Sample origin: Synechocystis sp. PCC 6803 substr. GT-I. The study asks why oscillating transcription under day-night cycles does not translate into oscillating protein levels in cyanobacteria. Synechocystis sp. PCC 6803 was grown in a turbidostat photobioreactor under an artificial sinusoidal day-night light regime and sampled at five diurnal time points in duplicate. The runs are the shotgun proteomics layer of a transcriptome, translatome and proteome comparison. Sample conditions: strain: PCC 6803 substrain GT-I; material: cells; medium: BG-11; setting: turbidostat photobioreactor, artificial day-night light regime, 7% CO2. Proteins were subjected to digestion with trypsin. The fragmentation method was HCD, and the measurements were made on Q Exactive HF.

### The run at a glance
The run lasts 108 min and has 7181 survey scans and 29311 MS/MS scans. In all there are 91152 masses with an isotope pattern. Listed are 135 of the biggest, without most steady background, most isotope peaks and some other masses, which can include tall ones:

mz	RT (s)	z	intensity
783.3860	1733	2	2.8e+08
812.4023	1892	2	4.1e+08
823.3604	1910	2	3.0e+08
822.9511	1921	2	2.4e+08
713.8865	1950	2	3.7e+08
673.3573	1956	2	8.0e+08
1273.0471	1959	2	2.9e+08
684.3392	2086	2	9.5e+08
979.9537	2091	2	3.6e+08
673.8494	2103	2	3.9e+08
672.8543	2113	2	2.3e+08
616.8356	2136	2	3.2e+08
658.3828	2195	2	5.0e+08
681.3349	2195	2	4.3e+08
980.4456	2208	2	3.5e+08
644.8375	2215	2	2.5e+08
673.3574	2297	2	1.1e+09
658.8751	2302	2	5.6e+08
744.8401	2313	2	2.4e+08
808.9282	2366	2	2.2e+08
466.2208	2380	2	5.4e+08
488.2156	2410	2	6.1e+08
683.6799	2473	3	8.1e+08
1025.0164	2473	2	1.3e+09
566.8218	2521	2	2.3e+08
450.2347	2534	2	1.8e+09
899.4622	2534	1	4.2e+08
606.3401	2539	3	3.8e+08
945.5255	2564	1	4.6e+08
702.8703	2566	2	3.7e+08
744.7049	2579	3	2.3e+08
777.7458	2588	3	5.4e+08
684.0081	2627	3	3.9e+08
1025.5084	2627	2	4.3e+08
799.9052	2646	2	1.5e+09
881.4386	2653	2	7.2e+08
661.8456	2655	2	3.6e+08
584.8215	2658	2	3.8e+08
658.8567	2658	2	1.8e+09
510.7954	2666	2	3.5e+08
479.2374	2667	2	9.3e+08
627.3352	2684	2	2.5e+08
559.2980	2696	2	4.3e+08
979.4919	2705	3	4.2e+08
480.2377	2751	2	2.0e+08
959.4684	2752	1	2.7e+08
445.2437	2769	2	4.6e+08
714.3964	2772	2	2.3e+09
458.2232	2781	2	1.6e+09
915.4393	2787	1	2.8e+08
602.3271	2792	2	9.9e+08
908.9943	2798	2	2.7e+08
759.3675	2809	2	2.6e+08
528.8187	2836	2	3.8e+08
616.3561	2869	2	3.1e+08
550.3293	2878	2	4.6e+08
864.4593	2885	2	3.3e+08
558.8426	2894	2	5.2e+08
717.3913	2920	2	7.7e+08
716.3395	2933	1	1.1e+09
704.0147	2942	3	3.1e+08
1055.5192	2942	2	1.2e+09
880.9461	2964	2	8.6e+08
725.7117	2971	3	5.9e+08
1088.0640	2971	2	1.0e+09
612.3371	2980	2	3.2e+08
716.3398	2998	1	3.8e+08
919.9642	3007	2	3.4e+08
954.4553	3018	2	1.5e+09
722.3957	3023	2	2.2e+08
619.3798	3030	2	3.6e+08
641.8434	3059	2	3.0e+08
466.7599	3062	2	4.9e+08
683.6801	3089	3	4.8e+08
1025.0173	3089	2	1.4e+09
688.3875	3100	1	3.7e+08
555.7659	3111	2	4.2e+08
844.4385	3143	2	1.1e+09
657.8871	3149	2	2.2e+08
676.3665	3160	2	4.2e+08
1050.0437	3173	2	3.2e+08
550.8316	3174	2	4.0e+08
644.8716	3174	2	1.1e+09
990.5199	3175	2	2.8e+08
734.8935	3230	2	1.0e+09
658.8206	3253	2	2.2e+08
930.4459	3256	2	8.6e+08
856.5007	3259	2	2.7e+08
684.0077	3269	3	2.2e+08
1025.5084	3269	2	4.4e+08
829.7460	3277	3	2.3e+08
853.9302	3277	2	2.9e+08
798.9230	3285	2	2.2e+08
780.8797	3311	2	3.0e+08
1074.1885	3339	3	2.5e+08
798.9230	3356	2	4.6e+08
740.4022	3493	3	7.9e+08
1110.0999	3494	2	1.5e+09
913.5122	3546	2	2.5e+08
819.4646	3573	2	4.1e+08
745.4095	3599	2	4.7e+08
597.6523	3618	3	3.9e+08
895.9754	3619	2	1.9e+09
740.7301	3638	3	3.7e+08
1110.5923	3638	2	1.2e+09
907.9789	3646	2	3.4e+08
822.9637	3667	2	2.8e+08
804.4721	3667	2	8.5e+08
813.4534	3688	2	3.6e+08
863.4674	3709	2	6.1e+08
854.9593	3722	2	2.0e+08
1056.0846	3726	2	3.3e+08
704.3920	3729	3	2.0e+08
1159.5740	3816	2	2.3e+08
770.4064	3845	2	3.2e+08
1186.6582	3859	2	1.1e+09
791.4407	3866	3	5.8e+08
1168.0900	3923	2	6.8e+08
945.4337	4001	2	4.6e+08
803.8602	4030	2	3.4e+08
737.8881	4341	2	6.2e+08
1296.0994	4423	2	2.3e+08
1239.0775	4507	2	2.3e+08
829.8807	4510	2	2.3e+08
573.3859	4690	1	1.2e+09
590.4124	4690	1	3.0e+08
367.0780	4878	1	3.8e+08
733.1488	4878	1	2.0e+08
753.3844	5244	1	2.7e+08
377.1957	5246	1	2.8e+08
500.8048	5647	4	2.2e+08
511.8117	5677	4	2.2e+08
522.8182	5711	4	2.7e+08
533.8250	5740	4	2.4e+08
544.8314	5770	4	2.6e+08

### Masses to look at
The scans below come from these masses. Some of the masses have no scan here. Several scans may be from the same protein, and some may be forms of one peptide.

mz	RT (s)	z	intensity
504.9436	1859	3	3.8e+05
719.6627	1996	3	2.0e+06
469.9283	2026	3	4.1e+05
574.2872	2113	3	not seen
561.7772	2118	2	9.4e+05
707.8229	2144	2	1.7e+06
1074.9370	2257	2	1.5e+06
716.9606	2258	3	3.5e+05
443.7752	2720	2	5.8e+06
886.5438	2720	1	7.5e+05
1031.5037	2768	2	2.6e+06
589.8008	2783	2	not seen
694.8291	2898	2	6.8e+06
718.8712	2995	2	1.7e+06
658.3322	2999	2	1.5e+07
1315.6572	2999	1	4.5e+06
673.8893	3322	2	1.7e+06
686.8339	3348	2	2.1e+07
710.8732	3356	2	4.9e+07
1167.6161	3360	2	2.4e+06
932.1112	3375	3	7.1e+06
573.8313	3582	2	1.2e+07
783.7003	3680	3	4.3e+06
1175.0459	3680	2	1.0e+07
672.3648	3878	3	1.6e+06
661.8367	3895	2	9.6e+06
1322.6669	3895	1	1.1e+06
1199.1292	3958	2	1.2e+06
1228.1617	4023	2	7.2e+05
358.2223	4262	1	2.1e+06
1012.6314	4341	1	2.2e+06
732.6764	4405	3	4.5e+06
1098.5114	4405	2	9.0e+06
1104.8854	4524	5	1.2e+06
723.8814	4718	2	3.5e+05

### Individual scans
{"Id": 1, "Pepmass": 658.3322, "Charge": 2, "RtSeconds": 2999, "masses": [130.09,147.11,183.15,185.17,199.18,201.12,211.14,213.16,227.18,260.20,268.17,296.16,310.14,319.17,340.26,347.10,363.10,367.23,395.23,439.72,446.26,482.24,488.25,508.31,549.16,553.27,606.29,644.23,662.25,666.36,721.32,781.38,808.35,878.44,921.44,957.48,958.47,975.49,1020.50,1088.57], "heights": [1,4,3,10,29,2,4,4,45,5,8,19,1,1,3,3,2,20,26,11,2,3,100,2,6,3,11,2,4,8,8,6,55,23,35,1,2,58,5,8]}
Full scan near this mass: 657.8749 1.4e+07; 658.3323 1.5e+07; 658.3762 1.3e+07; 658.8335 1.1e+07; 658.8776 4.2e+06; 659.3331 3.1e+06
Peptide call: [Gln->pyro-Glu]-QAIVISDC[Carbamidomethyl]GEIK (prob. 0.99)
Protein: Peptidyl-prolyl cis-trans isomerase slr1251 (slr1251, P73789)
Ion assignments: y1-NH3 = 130.09, y1 = 147.11, y2 = 260.20, a3 = 268.17, b3 = 296.16, C[Carbamidomethyl]GE internal = 347.10, SDC[Carbamidomethyl] internal = 363.10, a4 = 367.23, b4 = 395.23, y4 = 446.26, b5 = 508.31, y5 = 606.29, y6 = 721.32, y7 = 808.35, y8 = 921.44, y9 = 1020.50
Probable co-eluting peptide: LIIPPDLAYGSR/2 at m/z 657.87, with b2 = 227.18, y3 = 319.17, b3 = 340.26, y4 = 482.24, y5 = 553.27, y6 = 666.36, y7 = 781.38, y8 = 878.44, y9 = 975.49, y10 = 1088.57

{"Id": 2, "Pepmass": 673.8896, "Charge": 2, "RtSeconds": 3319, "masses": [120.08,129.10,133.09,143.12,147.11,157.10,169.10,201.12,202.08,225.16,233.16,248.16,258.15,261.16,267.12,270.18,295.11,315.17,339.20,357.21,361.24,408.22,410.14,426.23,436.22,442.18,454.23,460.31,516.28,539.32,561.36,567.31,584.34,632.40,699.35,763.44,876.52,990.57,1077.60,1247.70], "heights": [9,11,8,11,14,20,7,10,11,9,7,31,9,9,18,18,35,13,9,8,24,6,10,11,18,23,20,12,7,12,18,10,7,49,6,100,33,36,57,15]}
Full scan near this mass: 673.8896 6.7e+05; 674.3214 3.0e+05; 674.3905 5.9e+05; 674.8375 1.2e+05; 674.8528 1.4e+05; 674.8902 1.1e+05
Peptide call: VGLSNLMATVITK (prob. 0.99)
Protein: Processing protease (sll2009, P73669)
Ion assignments: a2 = 129.10, y1 = 147.11, b2 = 157.10, LS internal = 201.12, SN internal = 202.08, y2 = 248.16, GLS internal = 258.15, b3 = 270.18, LSN internal = 315.17, b4-H2O = 339.20, b4 = 357.21, y3 = 361.24, b5-NH3 = 454.23, y4 = 460.31, y5 = 561.36, b6-NH3 = 567.31, b6 = 584.34, y6 = 632.40, y7 = 763.44, y8 = 876.52, y9 = 990.57, y10 = 1077.60, y12 = 1247.70

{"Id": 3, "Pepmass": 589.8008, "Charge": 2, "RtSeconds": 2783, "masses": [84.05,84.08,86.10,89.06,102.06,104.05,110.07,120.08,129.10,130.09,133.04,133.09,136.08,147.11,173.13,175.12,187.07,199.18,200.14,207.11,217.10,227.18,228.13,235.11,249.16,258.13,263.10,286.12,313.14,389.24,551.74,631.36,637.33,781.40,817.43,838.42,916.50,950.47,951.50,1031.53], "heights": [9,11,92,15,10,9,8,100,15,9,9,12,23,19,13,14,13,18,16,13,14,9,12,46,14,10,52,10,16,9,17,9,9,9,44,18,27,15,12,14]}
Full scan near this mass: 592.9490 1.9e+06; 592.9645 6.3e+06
Peptide call: FDVGEIELEK (prob. 0.99)
Protein: Processing protease (sll2009, P73669)
Ion assignments: imm(E-H2O) = 84.05, imm(K-NH3) = 84.08, imm(L/I) = 86.10, imm(E) = 102.06, imm(F) = 120.08, y1-H2O = 129.10, y1-NH3 = 130.09, y1 = 147.11, GE internal = 187.07, a2 = 235.11, b2 = 263.10, y3 = 389.24, y5 = 631.36, y7 = 817.43, y8 = 916.50, y9 = 1031.53

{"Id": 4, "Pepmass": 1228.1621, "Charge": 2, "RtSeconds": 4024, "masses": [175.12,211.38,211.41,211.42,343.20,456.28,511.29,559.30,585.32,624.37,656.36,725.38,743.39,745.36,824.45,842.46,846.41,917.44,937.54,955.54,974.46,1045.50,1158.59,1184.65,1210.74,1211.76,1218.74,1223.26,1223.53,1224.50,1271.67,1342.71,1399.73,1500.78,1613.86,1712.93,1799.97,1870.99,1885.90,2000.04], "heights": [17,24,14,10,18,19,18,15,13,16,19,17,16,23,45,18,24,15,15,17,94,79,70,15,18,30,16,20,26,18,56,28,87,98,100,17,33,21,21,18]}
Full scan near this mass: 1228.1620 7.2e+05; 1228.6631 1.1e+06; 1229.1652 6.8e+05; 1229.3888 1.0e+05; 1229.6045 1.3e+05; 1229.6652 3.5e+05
Peptide call: TGALLEASVLTGAILAGATGEQQQR (prob. 0.99)
Protein: dimethylallyltranstransferase (crtE, P72683)
Ion assignments: y1 = 175.12, b4 = 343.20, b5 = 456.28, y4 = 559.30, b6 = 585.32, b7 = 656.36, b8-H2O = 725.38, b8 = 743.39, y6 = 745.36, b9-H2O = 824.45, b9 = 842.46, y7 = 846.41, y8 = 917.44, b10-H2O = 937.54, b10 = 955.54, y9 = 974.46, y10 = 1045.50, y11 = 1158.59, b13 = 1184.65, y12 = 1271.67, y13 = 1342.71, y14 = 1399.73, y15 = 1500.78, y16 = 1613.86, y17 = 1712.93, y18 = 1799.97, y19 = 1870.99, y20 = 2000.04

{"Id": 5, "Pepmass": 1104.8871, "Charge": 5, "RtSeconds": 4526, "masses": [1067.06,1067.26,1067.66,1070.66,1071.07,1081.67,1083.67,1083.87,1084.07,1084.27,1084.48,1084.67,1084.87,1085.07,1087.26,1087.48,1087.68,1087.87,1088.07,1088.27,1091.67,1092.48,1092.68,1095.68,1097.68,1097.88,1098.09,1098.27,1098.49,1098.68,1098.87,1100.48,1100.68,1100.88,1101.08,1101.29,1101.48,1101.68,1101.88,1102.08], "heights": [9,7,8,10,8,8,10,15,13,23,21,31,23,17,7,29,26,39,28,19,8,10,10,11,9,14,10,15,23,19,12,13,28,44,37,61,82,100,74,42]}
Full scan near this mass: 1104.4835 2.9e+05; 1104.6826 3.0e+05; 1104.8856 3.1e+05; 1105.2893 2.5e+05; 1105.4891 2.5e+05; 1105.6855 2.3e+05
Peptide call: none found

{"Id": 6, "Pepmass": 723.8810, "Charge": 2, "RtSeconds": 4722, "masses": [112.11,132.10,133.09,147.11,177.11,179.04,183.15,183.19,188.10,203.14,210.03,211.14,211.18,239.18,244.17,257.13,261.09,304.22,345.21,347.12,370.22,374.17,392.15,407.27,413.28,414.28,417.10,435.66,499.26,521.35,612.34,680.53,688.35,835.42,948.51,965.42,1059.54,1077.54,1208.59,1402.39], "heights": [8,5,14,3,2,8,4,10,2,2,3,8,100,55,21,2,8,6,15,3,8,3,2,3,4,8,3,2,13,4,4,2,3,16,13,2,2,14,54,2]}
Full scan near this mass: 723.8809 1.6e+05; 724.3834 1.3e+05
Peptide call: [Delta:H(2)C(2)]-IVMELFDEVTPK (prob. 0.80) / something unlisted (prob. 0.20)
Protein: Peptidyl-prolyl cis-trans isomerase slr1251 (slr1251, P73789), if the peptide is right
Ion assignments: a1 = 112.11, y1 = 147.11, a2 = 211.18, b2 = 239.18, y2 = 244.17, ME internal = 261.09, y3 = 345.21, b3 = 370.22, MEL internal = 374.17, FDE internal = 392.15, b4 = 499.26, b5 = 612.34, y6 = 688.35, y7 = 835.42, y8 = 948.51, y9-H2O = 1059.54, y9 = 1077.54, y10 = 1208.59

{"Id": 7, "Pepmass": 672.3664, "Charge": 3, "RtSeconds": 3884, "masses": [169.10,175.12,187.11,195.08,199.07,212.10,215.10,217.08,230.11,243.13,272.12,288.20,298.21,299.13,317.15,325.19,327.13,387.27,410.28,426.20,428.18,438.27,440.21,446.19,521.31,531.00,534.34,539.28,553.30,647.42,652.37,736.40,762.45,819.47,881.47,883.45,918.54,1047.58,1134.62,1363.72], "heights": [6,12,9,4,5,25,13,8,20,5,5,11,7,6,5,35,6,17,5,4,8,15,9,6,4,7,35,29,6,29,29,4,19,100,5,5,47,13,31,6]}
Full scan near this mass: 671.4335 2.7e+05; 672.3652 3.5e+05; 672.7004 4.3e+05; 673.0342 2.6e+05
Peptide call: VDPNLITQSEVGDLFVIR (prob. 0.99)
Protein: Carbonic anhydrase (ccaA, Q54735)
Ion assignments: y1 = 175.12, a2 = 187.11, SE-H2O internal = 199.07, PN internal = 212.10, b2 = 215.10, SE internal = 217.08, TQ internal = 230.11, VGD internal = 272.12, y2 = 288.20, TQS-H2O internal = 299.13, TQS internal = 317.15, PNL internal = 325.19, DPN internal = 327.13, y3 = 387.27, b4 = 426.20, PNLI internal = 438.27, DPNL internal = 440.21, TQSE internal = 446.19, y4 = 534.34, b5 = 539.28, y5 = 647.42, b6 = 652.37, y6 = 762.45, y7 = 819.47, b8 = 881.47, y8 = 918.54, y9 = 1047.58, y10 = 1134.62, y12 = 1363.72

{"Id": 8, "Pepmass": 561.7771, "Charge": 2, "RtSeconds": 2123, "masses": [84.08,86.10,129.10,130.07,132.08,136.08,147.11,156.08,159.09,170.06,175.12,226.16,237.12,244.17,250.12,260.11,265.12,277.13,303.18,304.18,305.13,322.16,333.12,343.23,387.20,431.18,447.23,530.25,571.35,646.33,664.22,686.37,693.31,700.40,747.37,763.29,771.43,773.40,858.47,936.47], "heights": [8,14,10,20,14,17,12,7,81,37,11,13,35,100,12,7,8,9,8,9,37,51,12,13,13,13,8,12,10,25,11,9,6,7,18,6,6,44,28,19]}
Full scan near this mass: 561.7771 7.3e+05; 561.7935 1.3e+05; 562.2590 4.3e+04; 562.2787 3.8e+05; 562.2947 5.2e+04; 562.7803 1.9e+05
Peptide call: WYSN[Deamidated]EVVPK (prob. 0.99)
Protein: Ssl2781 protein (ssl2781, P73945)
Ion assignments: imm(K-NH3) = 84.08, y1-H2O = 129.10, imm(Y) = 136.08, y1 = 147.11, imm(W) = 159.09, y2-H2O = 226.16, y2 = 244.17, a2 = 322.16, y3 = 343.23, SN[Deamidated]EV internal = 431.18, y5 = 571.35, b5-NH3 = 664.22, y6 = 686.37, b6-NH3 = 763.29, y7 = 773.40, y8 = 936.47

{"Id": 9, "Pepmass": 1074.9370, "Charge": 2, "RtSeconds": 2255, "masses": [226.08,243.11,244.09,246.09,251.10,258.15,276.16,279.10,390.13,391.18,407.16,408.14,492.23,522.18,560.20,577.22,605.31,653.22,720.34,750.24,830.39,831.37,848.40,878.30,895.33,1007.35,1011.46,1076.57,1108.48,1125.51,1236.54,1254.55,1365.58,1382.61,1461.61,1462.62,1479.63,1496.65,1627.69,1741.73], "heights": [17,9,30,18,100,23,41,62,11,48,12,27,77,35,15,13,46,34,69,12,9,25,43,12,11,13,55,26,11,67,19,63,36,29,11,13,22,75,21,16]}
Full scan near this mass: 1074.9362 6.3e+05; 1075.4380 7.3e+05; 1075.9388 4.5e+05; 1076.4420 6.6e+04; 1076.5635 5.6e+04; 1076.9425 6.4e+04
Peptide call: DYENMNQENYQDLTDEK (prob. 0.99)
Protein: Slr0582 protein (slr0582, Q55409)
Ion assignments: EN-H2O internal = 226.08, NQ internal = 243.11, EN internal = 244.09, NM internal = 246.09, a2 = 251.10, y2-H2O = 258.15, y2 = 276.16, b2 = 279.10, b3-H2O = 390.13, y3 = 391.18, YEN internal = 407.16, b3 = 408.14, y4 = 492.23, b4 = 522.18, y5 = 605.31, b5 = 653.22, y6 = 720.34, b6-NH3 = 750.24, y7-H2O = 830.39, y7-NH3 = 831.37, y7 = 848.40, b7-NH3 = 878.30, b7 = 895.33, b8-NH3 = 1007.35, y8 = 1011.46, y9-NH3 = 1108.48, y9 = 1125.51, y10-H2O = 1236.54, y10 = 1254.55, y11-NH3 = 1365.58, y11 = 1382.61, y12-NH3 = 1479.63, y12 = 1496.65, y13 = 1627.69, y14 = 1741.73

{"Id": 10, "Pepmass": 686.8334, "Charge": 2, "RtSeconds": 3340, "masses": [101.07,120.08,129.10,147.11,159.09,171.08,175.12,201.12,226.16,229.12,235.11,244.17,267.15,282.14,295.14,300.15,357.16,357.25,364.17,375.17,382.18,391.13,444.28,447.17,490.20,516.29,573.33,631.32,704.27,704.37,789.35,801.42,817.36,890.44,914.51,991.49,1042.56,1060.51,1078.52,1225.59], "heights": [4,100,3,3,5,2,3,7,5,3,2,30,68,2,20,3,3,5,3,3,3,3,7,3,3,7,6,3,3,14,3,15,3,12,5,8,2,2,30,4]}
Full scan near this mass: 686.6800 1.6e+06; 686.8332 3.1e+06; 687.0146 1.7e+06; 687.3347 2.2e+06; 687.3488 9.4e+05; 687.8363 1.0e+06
Peptide call: FFSTWMESLPK (prob. 0.99)
Protein: Phasin PhaP (phaP, P73545)
Ion assignments: imm(F) = 120.08, y1-H2O = 129.10, y1 = 147.11, imm(W) = 159.09, SL internal = 201.12, y2-H2O = 226.16, FS internal = 235.11, y2 = 244.17, a2 = 267.15, b2 = 295.14, STW-H2O internal = 357.16, y3 = 357.25, b3-H2O = 364.17, STW internal = 375.17, b3 = 382.18, y4 = 444.28, WME internal = 447.17, y5 = 573.33, y6 = 704.37, y7 = 890.44, y8 = 991.49, y9-H2O = 1060.51, y9 = 1078.52, y10 = 1225.59

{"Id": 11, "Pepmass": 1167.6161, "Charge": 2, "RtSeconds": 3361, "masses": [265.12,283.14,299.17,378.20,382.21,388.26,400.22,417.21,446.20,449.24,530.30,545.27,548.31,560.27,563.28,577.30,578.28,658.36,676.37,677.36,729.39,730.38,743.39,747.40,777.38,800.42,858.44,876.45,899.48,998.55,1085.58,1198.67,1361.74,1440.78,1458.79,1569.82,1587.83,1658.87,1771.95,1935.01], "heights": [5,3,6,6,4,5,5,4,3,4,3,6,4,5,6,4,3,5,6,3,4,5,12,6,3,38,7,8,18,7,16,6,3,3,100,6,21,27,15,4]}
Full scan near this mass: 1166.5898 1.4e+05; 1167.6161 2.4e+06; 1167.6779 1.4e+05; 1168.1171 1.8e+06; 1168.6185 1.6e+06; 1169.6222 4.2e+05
Peptide call: VAQTYLAEPYLSVVGPEEGLAK (prob. 0.99)
Protein: Processing protease (sll2009, P73669)
Ion assignments: TY internal = 265.12, b3 = 299.17, TYL internal = 378.20, b4-H2O = 382.21, y4 = 388.26, b4 = 400.22, TYLA internal = 449.24, b5-H2O = 545.27, b5 = 563.28, b6-H2O = 658.36, b6 = 676.37, b7-H2O = 729.39, b7-NH3 = 730.38, y7 = 743.39, b7 = 747.40, y8 = 800.42, b8-H2O = 858.44, b8 = 876.45, y9 = 899.48, y10 = 998.55, y11 = 1085.58, y12 = 1198.67, y13 = 1361.74, y14-H2O = 1440.78, y14 = 1458.79, y15-H2O = 1569.82, y15 = 1587.83, y16 = 1658.87, y17 = 1771.95, y18 = 1935.01

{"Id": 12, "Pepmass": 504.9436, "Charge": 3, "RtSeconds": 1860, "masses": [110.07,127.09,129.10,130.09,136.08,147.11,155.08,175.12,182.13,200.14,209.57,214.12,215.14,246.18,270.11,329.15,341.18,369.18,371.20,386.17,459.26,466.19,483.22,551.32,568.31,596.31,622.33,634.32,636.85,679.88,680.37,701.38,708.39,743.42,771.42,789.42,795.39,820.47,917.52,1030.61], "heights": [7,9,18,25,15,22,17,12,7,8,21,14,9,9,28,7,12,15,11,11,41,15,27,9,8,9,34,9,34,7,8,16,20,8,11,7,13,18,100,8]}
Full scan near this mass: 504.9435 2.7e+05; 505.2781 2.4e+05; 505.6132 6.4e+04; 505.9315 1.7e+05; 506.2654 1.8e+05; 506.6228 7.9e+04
Peptide call: PGDVNLPGYRPTVK (prob. 0.99)
Protein: Acetolactate synthase (ilvG, P73913)
Ion assignments: a2 = 127.09, y1-H2O = 129.10, y1-NH3 = 130.09, imm(Y) = 136.08, y1 = 147.11, b2 = 155.08, VN internal = 214.12, y2 = 246.18, b3 = 270.11, DVN internal = 329.15, a4 = 341.18, b4 = 369.18, GDVN internal = 386.17, y8 2+ = 459.26, b5-NH3 = 466.19, b5 = 483.22, a6 = 568.31, b6 = 596.31, b12 2+ = 634.32, y12 2+ = 679.88, y13 2+ = 708.39, y7 = 820.47, y8 = 917.52, y9 = 1030.61

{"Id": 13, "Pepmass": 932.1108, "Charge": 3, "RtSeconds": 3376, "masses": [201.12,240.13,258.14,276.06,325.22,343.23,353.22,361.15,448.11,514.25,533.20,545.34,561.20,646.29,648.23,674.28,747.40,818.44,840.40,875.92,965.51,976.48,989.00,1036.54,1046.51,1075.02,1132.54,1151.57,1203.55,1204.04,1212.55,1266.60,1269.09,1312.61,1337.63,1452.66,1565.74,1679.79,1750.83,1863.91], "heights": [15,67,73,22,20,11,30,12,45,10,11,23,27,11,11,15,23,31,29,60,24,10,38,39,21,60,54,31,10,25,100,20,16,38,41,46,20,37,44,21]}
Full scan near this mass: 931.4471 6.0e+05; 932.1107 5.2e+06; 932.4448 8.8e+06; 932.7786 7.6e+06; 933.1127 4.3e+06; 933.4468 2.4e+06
Peptide call: AVSIC[Carbamidomethyl]DGDILANLDADDAFASDRLEK (prob. 0.99)
Protein: Slr1537 protein (slr1537, P73422)
Ion assignments: SI internal = 201.12, b3-H2O = 240.13, b3 = 258.14, C[Carbamidomethyl]D internal = 276.06, b4-H2O = 353.22, SIC[Carbamidomethyl] internal = 361.15, C[Carbamidomethyl]DGD internal = 448.11, y4 = 545.34, b6 = 646.29, y6 = 747.40, y7 = 818.44, y15 2+ = 840.40, y16 2+ = 875.92, y8 = 965.51, y18 2+ = 989.00, y9 = 1036.54, y19 2+ = 1046.51, y20 2+ = 1075.02, y21 2+ = 1132.54, y10 = 1151.57, b23 2+ = 1203.55, y22-NH3 2+ = 1204.04, y22 2+ = 1212.55, y11 = 1266.60, y23 2+ = 1269.09, y24 2+ = 1312.61, y12 = 1337.63, y13 = 1452.66, y14 = 1565.74, y15 = 1679.79, y16 = 1750.83, y17 = 1863.91

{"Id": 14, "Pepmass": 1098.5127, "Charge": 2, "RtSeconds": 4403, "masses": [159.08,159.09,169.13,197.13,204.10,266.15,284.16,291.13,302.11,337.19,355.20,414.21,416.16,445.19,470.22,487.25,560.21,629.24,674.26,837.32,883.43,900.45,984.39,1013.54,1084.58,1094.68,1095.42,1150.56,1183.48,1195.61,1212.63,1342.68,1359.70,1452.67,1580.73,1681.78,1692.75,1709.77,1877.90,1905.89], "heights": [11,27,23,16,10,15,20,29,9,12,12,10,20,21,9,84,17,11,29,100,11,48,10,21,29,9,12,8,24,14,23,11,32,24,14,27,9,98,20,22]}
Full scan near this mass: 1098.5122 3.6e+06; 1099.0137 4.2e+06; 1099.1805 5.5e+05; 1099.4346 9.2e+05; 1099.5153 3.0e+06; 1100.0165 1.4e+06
Peptide call: [Gln->pyro-Glu]-QFWDNYFQALRQEPVSAN (prob. 0.99)
Protein: Phasin PhaP (phaP, P73545)
Ion assignments: SA internal = 159.08, imm(W) = 159.09, PV-CO internal = 169.13, PV internal = 197.13, y2 = 204.10, PVS-H2O internal = 266.15, PVS internal = 284.16, y3 = 291.13, WD internal = 302.11, PVSA internal = 355.20, RQE internal = 414.21, WDN internal = 416.16, b3 = 445.19, y5-NH3 = 470.22, y5 = 487.25, b4 = 560.21, b5 = 674.26, b6 = 837.32, y8-NH3 = 883.43, y8 = 900.45, b7 = 984.39, y9 = 1013.54, y10 = 1084.58, b8-NH3 = 1095.42, b9 = 1183.48, y11-NH3 = 1195.61, y11 = 1212.63, y12-NH3 = 1342.68, y12 = 1359.70, b11 = 1452.67, b12 = 1580.73, a13 = 1681.78, b13-NH3 = 1692.75, b13 = 1709.77, a15 = 1877.90, b15 = 1905.89

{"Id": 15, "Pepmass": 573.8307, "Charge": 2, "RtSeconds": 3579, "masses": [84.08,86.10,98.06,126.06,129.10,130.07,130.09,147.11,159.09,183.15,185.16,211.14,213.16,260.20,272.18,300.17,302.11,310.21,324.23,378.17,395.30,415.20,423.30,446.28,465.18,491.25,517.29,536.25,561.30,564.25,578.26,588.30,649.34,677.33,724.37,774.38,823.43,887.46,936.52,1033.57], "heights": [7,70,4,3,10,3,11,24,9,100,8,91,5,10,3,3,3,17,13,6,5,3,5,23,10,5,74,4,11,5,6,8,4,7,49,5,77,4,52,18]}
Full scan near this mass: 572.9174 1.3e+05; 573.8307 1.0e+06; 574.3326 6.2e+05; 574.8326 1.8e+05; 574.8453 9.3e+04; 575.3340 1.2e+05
Peptide call: LPLVYDWLK (prob. 0.99)
Protein: Carbonic anhydrase (ccaA, Q54735)
Ion assignments: imm(K-NH3) = 84.08, imm(L/I) = 86.10, y1-H2O = 129.10, y1-NH3 = 130.09, y1 = 147.11, imm(W) = 159.09, a2 = 183.15, LV-CO internal = 185.16, b2 = 211.14, LV internal = 213.16, y2 = 260.20, WL-CO internal = 272.18, WL internal = 300.17, DW internal = 302.11, PLV internal = 310.21, b3 = 324.23, VYD internal = 378.17, a4 = 395.30, DWL internal = 415.20, b4 = 423.30, y3 = 446.28, YDW internal = 465.18, LVYD internal = 491.25, y8 2+ = 517.29, y4 = 561.30, VYDW internal = 564.25, YDWL internal = 578.26, PLVYD internal = 588.30, y5 = 724.37, PLVYDW internal = 774.38, y6 = 823.43, b7 = 887.46, y7 = 936.52, y8 = 1033.57

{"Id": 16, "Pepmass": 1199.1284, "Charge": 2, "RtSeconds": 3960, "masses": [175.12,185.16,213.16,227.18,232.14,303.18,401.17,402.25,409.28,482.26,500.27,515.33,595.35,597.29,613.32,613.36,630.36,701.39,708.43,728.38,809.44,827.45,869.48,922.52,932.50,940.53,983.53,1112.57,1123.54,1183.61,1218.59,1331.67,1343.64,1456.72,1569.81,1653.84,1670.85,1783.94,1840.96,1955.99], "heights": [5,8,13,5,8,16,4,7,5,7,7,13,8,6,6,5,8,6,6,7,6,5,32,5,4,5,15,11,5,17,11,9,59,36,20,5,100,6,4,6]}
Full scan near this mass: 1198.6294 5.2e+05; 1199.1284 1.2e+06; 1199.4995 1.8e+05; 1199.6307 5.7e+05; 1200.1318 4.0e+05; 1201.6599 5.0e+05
Peptide call: LVLDN[Deamidated]GITLIC[Carbamidomethyl]AENPAADLVAGR isolated at M+1 (prob. 0.90)
Protein: Processing protease (sll2009, P73669)
Ion assignments: y1 = 175.12, a2 = 185.16, b2 = 213.16, LI internal = 227.18, y2 = 232.14, y3 = 303.18, LDN[Deamidated]G internal = 401.17, y4 = 402.25, y5 = 515.33, b6 = 613.32, y6 = 630.36, y7 = 701.39, b8-H2O = 809.44, b8 = 827.45, y9 = 869.48, b9-H2O = 922.52, b9 = 940.53, y10 = 983.53, y11 = 1112.57, y12 = 1183.61, y13 = 1343.64, y14 = 1456.72, y15 = 1569.81, y16-NH3 = 1653.84, y16 = 1670.85, y17 = 1783.94, y18 = 1840.96, y19 = 1955.99

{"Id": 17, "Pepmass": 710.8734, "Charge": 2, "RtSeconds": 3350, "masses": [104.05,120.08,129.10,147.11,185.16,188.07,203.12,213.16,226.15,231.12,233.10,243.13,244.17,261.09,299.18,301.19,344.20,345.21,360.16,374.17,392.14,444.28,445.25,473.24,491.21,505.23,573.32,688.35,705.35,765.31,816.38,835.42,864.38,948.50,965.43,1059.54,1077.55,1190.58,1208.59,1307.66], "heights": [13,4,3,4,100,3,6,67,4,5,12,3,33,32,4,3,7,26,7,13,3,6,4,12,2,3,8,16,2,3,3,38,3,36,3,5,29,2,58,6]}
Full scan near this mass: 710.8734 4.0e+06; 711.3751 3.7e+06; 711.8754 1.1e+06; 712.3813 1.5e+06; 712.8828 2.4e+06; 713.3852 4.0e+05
Peptide call: IVMELFDEVTPK (prob. 0.99)
Protein: Peptidyl-prolyl cis-trans isomerase slr1251 (slr1251, P73789)
Ion assignments: imm(M) = 104.05, imm(F) = 120.08, y1-H2O = 129.10, y1 = 147.11, a2 = 185.16, VM-CO internal = 203.12, b2 = 213.16, y2-H2O = 226.15, VM internal = 231.12, ME-CO internal = 233.10, EL internal = 243.13, y2 = 244.17, ME internal = 261.09, b3 = 344.20, y3 = 345.21, VME internal = 360.16, MEL internal = 374.17, FDE internal = 392.14, y4 = 444.28, a4 = 445.25, b4 = 473.24, FDEV internal = 491.21, ELFD internal = 505.23, y5 = 573.32, y6 = 688.35, y7 = 835.42, y8 = 948.50, y9-H2O = 1059.54, y9 = 1077.55, y10-H2O = 1190.58, y10 = 1208.59, y11 = 1307.66

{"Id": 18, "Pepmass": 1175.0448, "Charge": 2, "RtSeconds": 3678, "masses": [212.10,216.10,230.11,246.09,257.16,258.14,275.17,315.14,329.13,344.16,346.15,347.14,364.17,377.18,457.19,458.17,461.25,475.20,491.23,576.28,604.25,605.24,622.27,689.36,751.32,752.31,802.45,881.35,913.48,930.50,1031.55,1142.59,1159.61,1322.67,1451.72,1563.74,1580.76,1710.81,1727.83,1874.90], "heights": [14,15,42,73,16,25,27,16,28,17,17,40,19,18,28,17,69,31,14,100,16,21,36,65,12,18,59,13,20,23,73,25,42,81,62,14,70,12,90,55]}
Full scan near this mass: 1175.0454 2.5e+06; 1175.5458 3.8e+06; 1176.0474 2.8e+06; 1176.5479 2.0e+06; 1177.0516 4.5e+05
Peptide call: MNTQFFEEYQTQLLDWQK (prob. 0.99)
Protein: Phasin PhaP (phaP, P73545)
Ion assignments: TQ-H2O internal = 212.10, NT internal = 216.10, TQ internal = 230.11, b2 = 246.09, y2-H2O = 257.16, y2-NH3 = 258.14, y2 = 275.17, WQ internal = 315.14, b3-H2O = 329.13, NTQ internal = 344.16, b3 = 347.14, TQF internal = 377.18, b4-H2O = 457.19, b4-NH3 = 458.17, y3 = 461.25, b4 = 475.20, NTQF internal = 491.23, y4 = 576.28, b5-H2O = 604.25, b5-NH3 = 605.24, b5 = 622.27, y5 = 689.36, b6-H2O = 751.32, b6-NH3 = 752.31, y6 = 802.45, b7-NH3 = 881.35, y7-NH3 = 913.48, y7 = 930.50, y8 = 1031.55, y9-NH3 = 1142.59, y9 = 1159.61, y10 = 1322.67, y11 = 1451.72, y12-NH3 = 1563.74, y12 = 1580.76, y13-NH3 = 1710.81, y13 = 1727.83, y14 = 1874.90

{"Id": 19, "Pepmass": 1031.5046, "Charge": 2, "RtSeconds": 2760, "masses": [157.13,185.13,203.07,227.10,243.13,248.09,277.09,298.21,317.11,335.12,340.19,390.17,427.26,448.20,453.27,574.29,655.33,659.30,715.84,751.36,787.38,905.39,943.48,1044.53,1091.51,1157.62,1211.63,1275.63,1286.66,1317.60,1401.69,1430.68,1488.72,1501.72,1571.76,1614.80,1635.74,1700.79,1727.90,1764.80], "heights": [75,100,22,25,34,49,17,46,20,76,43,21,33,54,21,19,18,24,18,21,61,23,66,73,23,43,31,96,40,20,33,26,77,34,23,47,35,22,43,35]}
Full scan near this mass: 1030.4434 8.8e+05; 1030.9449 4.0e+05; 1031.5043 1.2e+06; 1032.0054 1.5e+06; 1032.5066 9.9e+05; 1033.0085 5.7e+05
Peptide call: AIIEM[Oxidation]SDELTRPEIISDN (prob. 0.99)
Protein: DNA-directed RNA polymerase subunit omega (rpoZ, P74352)
Ion assignments: a2 = 157.13, b2 = 185.13, SD internal = 203.07, PE internal = 227.10, IE internal = 243.13, y2 = 248.09, EM[Oxidation] internal = 277.09, b3 = 298.21, y3-H2O = 317.11, y3 = 335.12, PEI internal = 340.19, IEM[Oxidation] internal = 390.17, b4 = 427.26, y4 = 448.20, PEII internal = 453.27, b5 = 574.29, PEIISD internal = 655.33, b13 2+ = 751.36, y7 = 787.38, b8 = 905.39, y8 = 943.48, y9 = 1044.53, y10 = 1157.62, b11-CH4SO = 1211.63, b11 = 1275.63, y11 = 1286.66, y12 = 1401.69, y13 = 1488.72, b13 = 1501.72, y14-CH4SO = 1571.76, b14 = 1614.80, y14 = 1635.74, y15-CH4SO = 1700.79, b15 = 1727.90, y15 = 1764.80

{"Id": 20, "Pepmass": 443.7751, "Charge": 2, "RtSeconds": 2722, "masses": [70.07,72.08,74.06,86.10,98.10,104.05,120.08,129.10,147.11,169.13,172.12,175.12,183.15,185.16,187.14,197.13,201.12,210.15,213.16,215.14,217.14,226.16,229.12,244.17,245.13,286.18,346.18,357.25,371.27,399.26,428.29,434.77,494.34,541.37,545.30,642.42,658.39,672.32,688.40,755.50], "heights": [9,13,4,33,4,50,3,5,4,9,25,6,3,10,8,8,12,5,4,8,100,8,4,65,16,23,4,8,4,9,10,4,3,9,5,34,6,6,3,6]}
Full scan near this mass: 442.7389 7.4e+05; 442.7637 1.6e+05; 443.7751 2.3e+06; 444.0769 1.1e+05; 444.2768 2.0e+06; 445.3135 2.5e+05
Peptide call: MLTIALPK (prob. 0.99)
Protein: ATP phosphoribosyltransferase (hisG, Q55503)
Ion assignments: imm(P) = 70.07, imm(T) = 74.06, imm(L/I) = 86.10, imm(M) = 104.05, y1-H2O = 129.10, y1 = 147.11, LT-CO internal = 187.14, LT-H2O internal = 197.13, LT internal = 215.14, a2 = 217.14, y2-H2O = 226.16, y2 = 244.17, b2 = 245.13, TIA internal = 286.18, b3 = 346.18, y3 = 357.25, LTIA internal = 399.26, y4 = 428.29, precursor-H2O 2+ = 434.77, y5 = 541.37, y6 = 642.42, y7 = 755.50

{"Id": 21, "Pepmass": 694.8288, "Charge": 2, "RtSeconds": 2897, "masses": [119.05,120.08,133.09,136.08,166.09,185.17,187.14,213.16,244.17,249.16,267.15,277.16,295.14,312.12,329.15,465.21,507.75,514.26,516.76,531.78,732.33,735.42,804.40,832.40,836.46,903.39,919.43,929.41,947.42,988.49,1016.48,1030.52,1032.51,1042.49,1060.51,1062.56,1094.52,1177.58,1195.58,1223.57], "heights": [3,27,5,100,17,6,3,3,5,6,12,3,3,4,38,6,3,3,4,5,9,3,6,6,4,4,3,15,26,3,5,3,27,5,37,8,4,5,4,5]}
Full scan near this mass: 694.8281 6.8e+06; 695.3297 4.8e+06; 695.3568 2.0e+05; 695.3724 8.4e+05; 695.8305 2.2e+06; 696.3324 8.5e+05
Compared with scan 10, the neutral mass is about 15.99 Da heavier. Recurring here: that scan's b2 and y2. Moved by the same mass: that scan's y9 to 1094.52.
Peptide call: FFSTWM[Oxidation]ESLPK (prob. 0.60) / something unlisted (prob. 0.40)
Protein: Phasin PhaP (phaP, P73545), if the peptide is right
Ion assignments: imm(F) = 120.08, y2 = 244.17, a2 = 267.15, b2 = 295.14, b4-H2O = 465.21, y9-CH4SO = 1030.52, y9 = 1094.52, y10-CH4SO = 1177.58, y10-H2O = 1223.57

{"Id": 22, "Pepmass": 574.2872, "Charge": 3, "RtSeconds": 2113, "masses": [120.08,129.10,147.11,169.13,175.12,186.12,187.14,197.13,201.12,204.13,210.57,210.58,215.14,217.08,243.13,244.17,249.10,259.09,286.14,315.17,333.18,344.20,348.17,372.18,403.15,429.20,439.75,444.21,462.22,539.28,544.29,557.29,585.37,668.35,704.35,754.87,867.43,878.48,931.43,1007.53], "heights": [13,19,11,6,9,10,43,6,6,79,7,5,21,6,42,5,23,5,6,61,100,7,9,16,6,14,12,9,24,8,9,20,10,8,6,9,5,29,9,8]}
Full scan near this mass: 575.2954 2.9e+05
Peptide call: [Gln->pyro-Glu]-QHVPVFVSEQM[Oxidation]VGHK (prob. 0.90)
Protein: Small ribosomal subunit protein uS19 (rpsS, P73316)
Ion assignments: imm(F) = 120.08, y1-H2O = 129.10, y1 = 147.11, b2 = 249.10, b3 = 348.17, b5 = 544.29, y8-CH4SO = 867.43, y8 = 931.43

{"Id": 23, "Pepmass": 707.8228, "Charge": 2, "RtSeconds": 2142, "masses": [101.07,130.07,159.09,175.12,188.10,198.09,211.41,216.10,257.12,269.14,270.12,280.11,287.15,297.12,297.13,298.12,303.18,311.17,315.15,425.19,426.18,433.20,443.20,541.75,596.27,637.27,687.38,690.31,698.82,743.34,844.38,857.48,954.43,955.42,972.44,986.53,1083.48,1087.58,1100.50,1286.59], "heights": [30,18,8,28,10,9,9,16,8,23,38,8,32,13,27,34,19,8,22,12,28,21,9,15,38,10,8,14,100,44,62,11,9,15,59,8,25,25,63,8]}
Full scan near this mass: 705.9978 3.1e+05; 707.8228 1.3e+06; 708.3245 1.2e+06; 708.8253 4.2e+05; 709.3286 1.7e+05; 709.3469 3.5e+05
Peptide call: QWQQTFYEER (prob. 0.99)
Protein: Acetolactate synthase (ilvG, P73913)
Ion assignments: a1 = 101.07, imm(W) = 159.09, y1 = 175.12, QQ internal = 257.12, a2 = 287.15, b2-H2O = 297.13, b2-NH3 = 298.12, b2 = 315.15, b3-H2O = 425.19, b3-NH3 = 426.18, y3 = 433.20, b3 = 443.20, y8-H2O 2+ = 541.75, y4 = 596.27, precursor-H2O 2+ = 698.82, y5 = 743.34, y6 = 844.38, y7-H2O = 954.43, y7-NH3 = 955.42, y7 = 972.44, y8-NH3 = 1083.48, y8 = 1100.50, y9 = 1286.59
Probable co-eluting peptide: NTITEGINLANQK/2 at m/z 708.38, with b2 = 216.10, y6 = 687.38, y8 = 857.48, y9 = 986.53, y10 = 1087.58

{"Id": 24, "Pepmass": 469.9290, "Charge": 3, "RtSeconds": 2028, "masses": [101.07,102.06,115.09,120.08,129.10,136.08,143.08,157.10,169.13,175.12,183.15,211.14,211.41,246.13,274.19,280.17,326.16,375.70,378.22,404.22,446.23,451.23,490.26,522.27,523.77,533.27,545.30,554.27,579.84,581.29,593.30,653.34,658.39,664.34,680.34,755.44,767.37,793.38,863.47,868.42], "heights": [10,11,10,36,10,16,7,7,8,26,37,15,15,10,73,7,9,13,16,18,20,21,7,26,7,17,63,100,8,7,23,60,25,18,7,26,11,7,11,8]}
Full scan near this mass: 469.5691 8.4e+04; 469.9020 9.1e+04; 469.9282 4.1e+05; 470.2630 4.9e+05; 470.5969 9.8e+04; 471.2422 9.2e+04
Peptide call: NRAPDVPIVGDVR (prob. 0.99)
Protein: Acetolactate synthase (ilvG, P73913)
Ion assignments: VG-CO internal = 129.10, VG internal = 157.10, y1 = 175.12, PI-CO internal = 183.15, PI internal = 211.14, y2 = 274.19, b7 2+ = 375.70, y7 2+ = 378.22, y4 = 446.23, y5 = 545.30, b5 = 554.27, b6 = 653.34, y6 = 658.39, y7 = 755.44, b8 = 863.47

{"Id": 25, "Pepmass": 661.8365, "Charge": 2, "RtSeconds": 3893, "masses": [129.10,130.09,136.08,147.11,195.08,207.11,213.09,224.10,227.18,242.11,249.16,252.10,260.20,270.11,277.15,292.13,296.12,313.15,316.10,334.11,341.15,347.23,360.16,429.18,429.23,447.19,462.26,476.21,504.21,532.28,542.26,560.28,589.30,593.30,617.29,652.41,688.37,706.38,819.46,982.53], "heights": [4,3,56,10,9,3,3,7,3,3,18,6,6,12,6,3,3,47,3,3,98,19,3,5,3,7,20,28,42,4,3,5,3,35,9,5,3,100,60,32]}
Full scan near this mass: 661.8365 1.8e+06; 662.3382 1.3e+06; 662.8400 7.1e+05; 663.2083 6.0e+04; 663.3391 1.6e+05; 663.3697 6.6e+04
Peptide call: [Gln->pyro-Glu]-QTGAYILMDSLK (prob. 0.99)
Protein: Acetolactate synthase (ilvG, P73913)
Ion assignments: y1-H2O = 129.10, y1-NH3 = 130.09, imm(Y) = 136.08, y1 = 147.11, b2-H2O = 195.08, b2 = 213.09, IL internal = 227.18, a3 = 242.11, YI-CO internal = 249.16, b3-H2O = 252.10, y2 = 260.20, b3 = 270.11, YI internal = 277.15, GAY internal = 292.13, a4 = 313.15, MDS-H2O internal = 316.10, MDS internal = 334.11, b4 = 341.15, y3 = 347.23, LMD internal = 360.16, LMDS internal = 447.19, y4 = 462.26, a5 = 476.21, b5 = 504.21, a6 = 589.30, y5 = 593.30, b6 = 617.29, y6-H2O = 688.37, y6 = 706.38, y7 = 819.46, y8 = 982.53

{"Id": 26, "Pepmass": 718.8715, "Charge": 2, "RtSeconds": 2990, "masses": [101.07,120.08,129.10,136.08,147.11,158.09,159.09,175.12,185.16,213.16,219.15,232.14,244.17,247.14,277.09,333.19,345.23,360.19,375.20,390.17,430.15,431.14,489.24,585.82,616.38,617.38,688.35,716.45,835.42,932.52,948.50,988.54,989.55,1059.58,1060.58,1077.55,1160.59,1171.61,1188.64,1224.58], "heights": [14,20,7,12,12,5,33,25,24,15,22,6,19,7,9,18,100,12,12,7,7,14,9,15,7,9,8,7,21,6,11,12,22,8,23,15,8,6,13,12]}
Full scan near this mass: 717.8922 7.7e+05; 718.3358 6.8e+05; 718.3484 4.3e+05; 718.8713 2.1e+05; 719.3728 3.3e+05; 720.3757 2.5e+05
Compared with scan 17, the neutral mass is about 16.00 Da heavier. Recurring here: scan 17's b2, y1, y2, y6, y7, y8 and y9. Shifted by that mass: scan 17's b3 to 360.19, b4 to 489.24, y10 to 1224.58.
Peptide call: IVM[Oxidation]ELFDEVTPK (prob. 0.99)
Protein: Peptidyl-prolyl cis-trans isomerase slr1251 (slr1251, P73789)
Ion assignments: imm(F) = 120.08, y1-H2O = 129.10, y1 = 147.11, a2 = 185.16, b2 = 213.16, y2 = 244.17, b3 = 360.19, M[Oxidation]EL internal = 390.17, b4 = 489.24, y6 = 688.35, y7 = 835.42, y8 = 948.50, y9 = 1077.55, y10-CH4SO = 1160.59, y10 = 1224.58

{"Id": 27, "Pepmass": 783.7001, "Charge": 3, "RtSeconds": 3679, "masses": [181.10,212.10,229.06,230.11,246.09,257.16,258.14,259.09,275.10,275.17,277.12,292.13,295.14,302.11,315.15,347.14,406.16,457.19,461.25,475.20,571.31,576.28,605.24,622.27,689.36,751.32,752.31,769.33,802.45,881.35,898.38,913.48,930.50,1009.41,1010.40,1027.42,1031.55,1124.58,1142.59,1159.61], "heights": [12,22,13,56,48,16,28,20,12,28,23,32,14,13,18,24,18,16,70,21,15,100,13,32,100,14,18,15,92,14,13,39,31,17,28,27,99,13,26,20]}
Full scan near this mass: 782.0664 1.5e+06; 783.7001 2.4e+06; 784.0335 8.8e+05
The same neutral mass as scan 18, in a different charge state and at about the same time. The peaks in common include that scan's y2, y3, y4, y5, y6, y7, y8 and y9.
Peptide call: MNTQFFEEYQTQLLDWQK (prob. 0.99)
Protein: Phasin PhaP (phaP, P73545)
Ion assignments: TQ-H2O internal = 212.10, b2-NH3 = 229.06, TQ internal = 230.11, b2 = 246.09, y2-H2O = 257.16, y2-NH3 = 258.14, EE internal = 259.09, y2 = 275.17, FE internal = 277.12, YQ internal = 292.13, FF internal = 295.14, DW internal = 302.11, WQ internal = 315.15, b3 = 347.14, FEE internal = 406.16, b4-H2O = 457.19, y3 = 461.25, b4 = 475.20, y9-H2O 2+ = 571.31, y4 = 576.28, b5-NH3 = 605.24, b5 = 622.27, y5 = 689.36, b6-H2O = 751.32, b6-NH3 = 752.31, b6 = 769.33, y6 = 802.45, b7-NH3 = 881.35, b7 = 898.38, y7-NH3 = 913.48, y7 = 930.50, b8-H2O = 1009.41, b8-NH3 = 1010.40, b8 = 1027.42, y8 = 1031.55, y9-NH3 = 1142.59, y9 = 1159.61

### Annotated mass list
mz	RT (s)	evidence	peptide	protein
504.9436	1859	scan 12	PGDVNLPGYRPTVK	ilvG
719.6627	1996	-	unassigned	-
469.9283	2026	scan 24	NRAPDVPIVGDVR	ilvG
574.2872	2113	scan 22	[Gln->pyro-Glu]-QHVPVFVSEQM[Oxidation]VGHK	rpsS
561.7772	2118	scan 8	WYSN[Deamidated]EVVPK	Ssl2781 protein (P73945)
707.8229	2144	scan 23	QWQQTFYEER	ilvG
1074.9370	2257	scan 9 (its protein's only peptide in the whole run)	DYENMNQENYQDLTDEK	Slr0582 protein (Q55409) (rests on one peptide)
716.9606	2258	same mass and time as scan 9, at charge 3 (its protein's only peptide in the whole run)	DYENMNQENYQDLTDEK	Slr0582 protein (Q55409) (rests on one peptide)
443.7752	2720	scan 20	MLTIALPK	hisG
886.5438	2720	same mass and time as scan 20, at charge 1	MLTIALPK	hisG
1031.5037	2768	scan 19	AIIEM[Oxidation]SDELTRPEIISDN	rpoZ
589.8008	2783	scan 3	FDVGEIELEK	Processing protease (P73669)
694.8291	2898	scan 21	FFSTWM[Oxidation]ESLPK (uncertain)	phaP, if the peptide is right
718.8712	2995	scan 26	IVM[Oxidation]ELFDEVTPK	slr1251
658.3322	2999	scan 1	[Gln->pyro-Glu]-QAIVISDC[Carbamidomethyl]GEIK	slr1251
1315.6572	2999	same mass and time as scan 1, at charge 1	[Gln->pyro-Glu]-QAIVISDC[Carbamidomethyl]GEIK	slr1251
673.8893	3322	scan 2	VGLSNLMATVITK	Processing protease (P73669)
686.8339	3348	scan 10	FFSTWMESLPK	phaP
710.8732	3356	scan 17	IVMELFDEVTPK	slr1251
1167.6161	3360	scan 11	VAQTYLAEPYLSVVGPEEGLAK	Processing protease (P73669)
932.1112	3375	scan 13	AVSIC[Carbamidomethyl]DGDILANLDADDAFASDRLEK	Slr1537 protein (P73422)
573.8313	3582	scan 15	LPLVYDWLK	ccaA
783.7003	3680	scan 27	MNTQFFEEYQTQLLDWQK	phaP
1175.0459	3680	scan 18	MNTQFFEEYQTQLLDWQK	phaP
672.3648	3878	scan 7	VDPNLITQSEVGDLFVIR	ccaA
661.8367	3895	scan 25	[Gln->pyro-Glu]-QTGAYILMDSLK	ilvG
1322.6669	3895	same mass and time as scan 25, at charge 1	[Gln->pyro-Glu]-QTGAYILMDSLK	ilvG
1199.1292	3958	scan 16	LVLDN[Deamidated]GITLIC[Carbamidomethyl]AENPAADLVAGR isolated at M+1	Processing protease (P73669)
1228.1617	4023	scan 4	TGALLEASVLTGAILAGATGEQQQR	crtE
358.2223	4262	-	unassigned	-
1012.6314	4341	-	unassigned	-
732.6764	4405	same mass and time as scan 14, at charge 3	[Gln->pyro-Glu]-QFWDNYFQALRQEPVSAN	phaP
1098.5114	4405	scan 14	[Gln->pyro-Glu]-QFWDNYFQALRQEPVSAN	phaP
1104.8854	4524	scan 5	unassigned	-
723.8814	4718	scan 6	[Delta:H(2)C(2)]-IVMELFDEVTPK (uncertain)	slr1251, if the peptide is right

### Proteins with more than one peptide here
- Scans 1, 17 and 26: 2 peptides of Peptidyl-prolyl cis-trans isomerase slr1251 (slr1251, P73789). These scans cover residues 19-30 and 160-171 of its 171 residues. Scan 6 may belong here too.
- Scans 2, 3, 11 and 16: 4 peptides of Processing protease (sll2009, P73669). These scans cover residues 10-32, 48-60, 117-126 and 397-418 of its 435 residues.
- Scans 7 and 15: 2 peptides of Carbonic anhydrase (ccaA, Q54735). These scans cover residues 44-61 and 117-125 of its 274 residues.
- Scans 10, 14, 18 and 27: 3 peptides of Phasin PhaP (phaP, P73545). These scans cover residues 1-18, 20-30 and 72-89 of its 89 residues. Scan 21 may belong here too.
- Scans 12, 23, 24 and 25: 4 peptides of Acetolactate synthase (ilvG, P73913). These scans cover residues 21-32, 197-210, 333-345 and 501-510 of its 621 residues.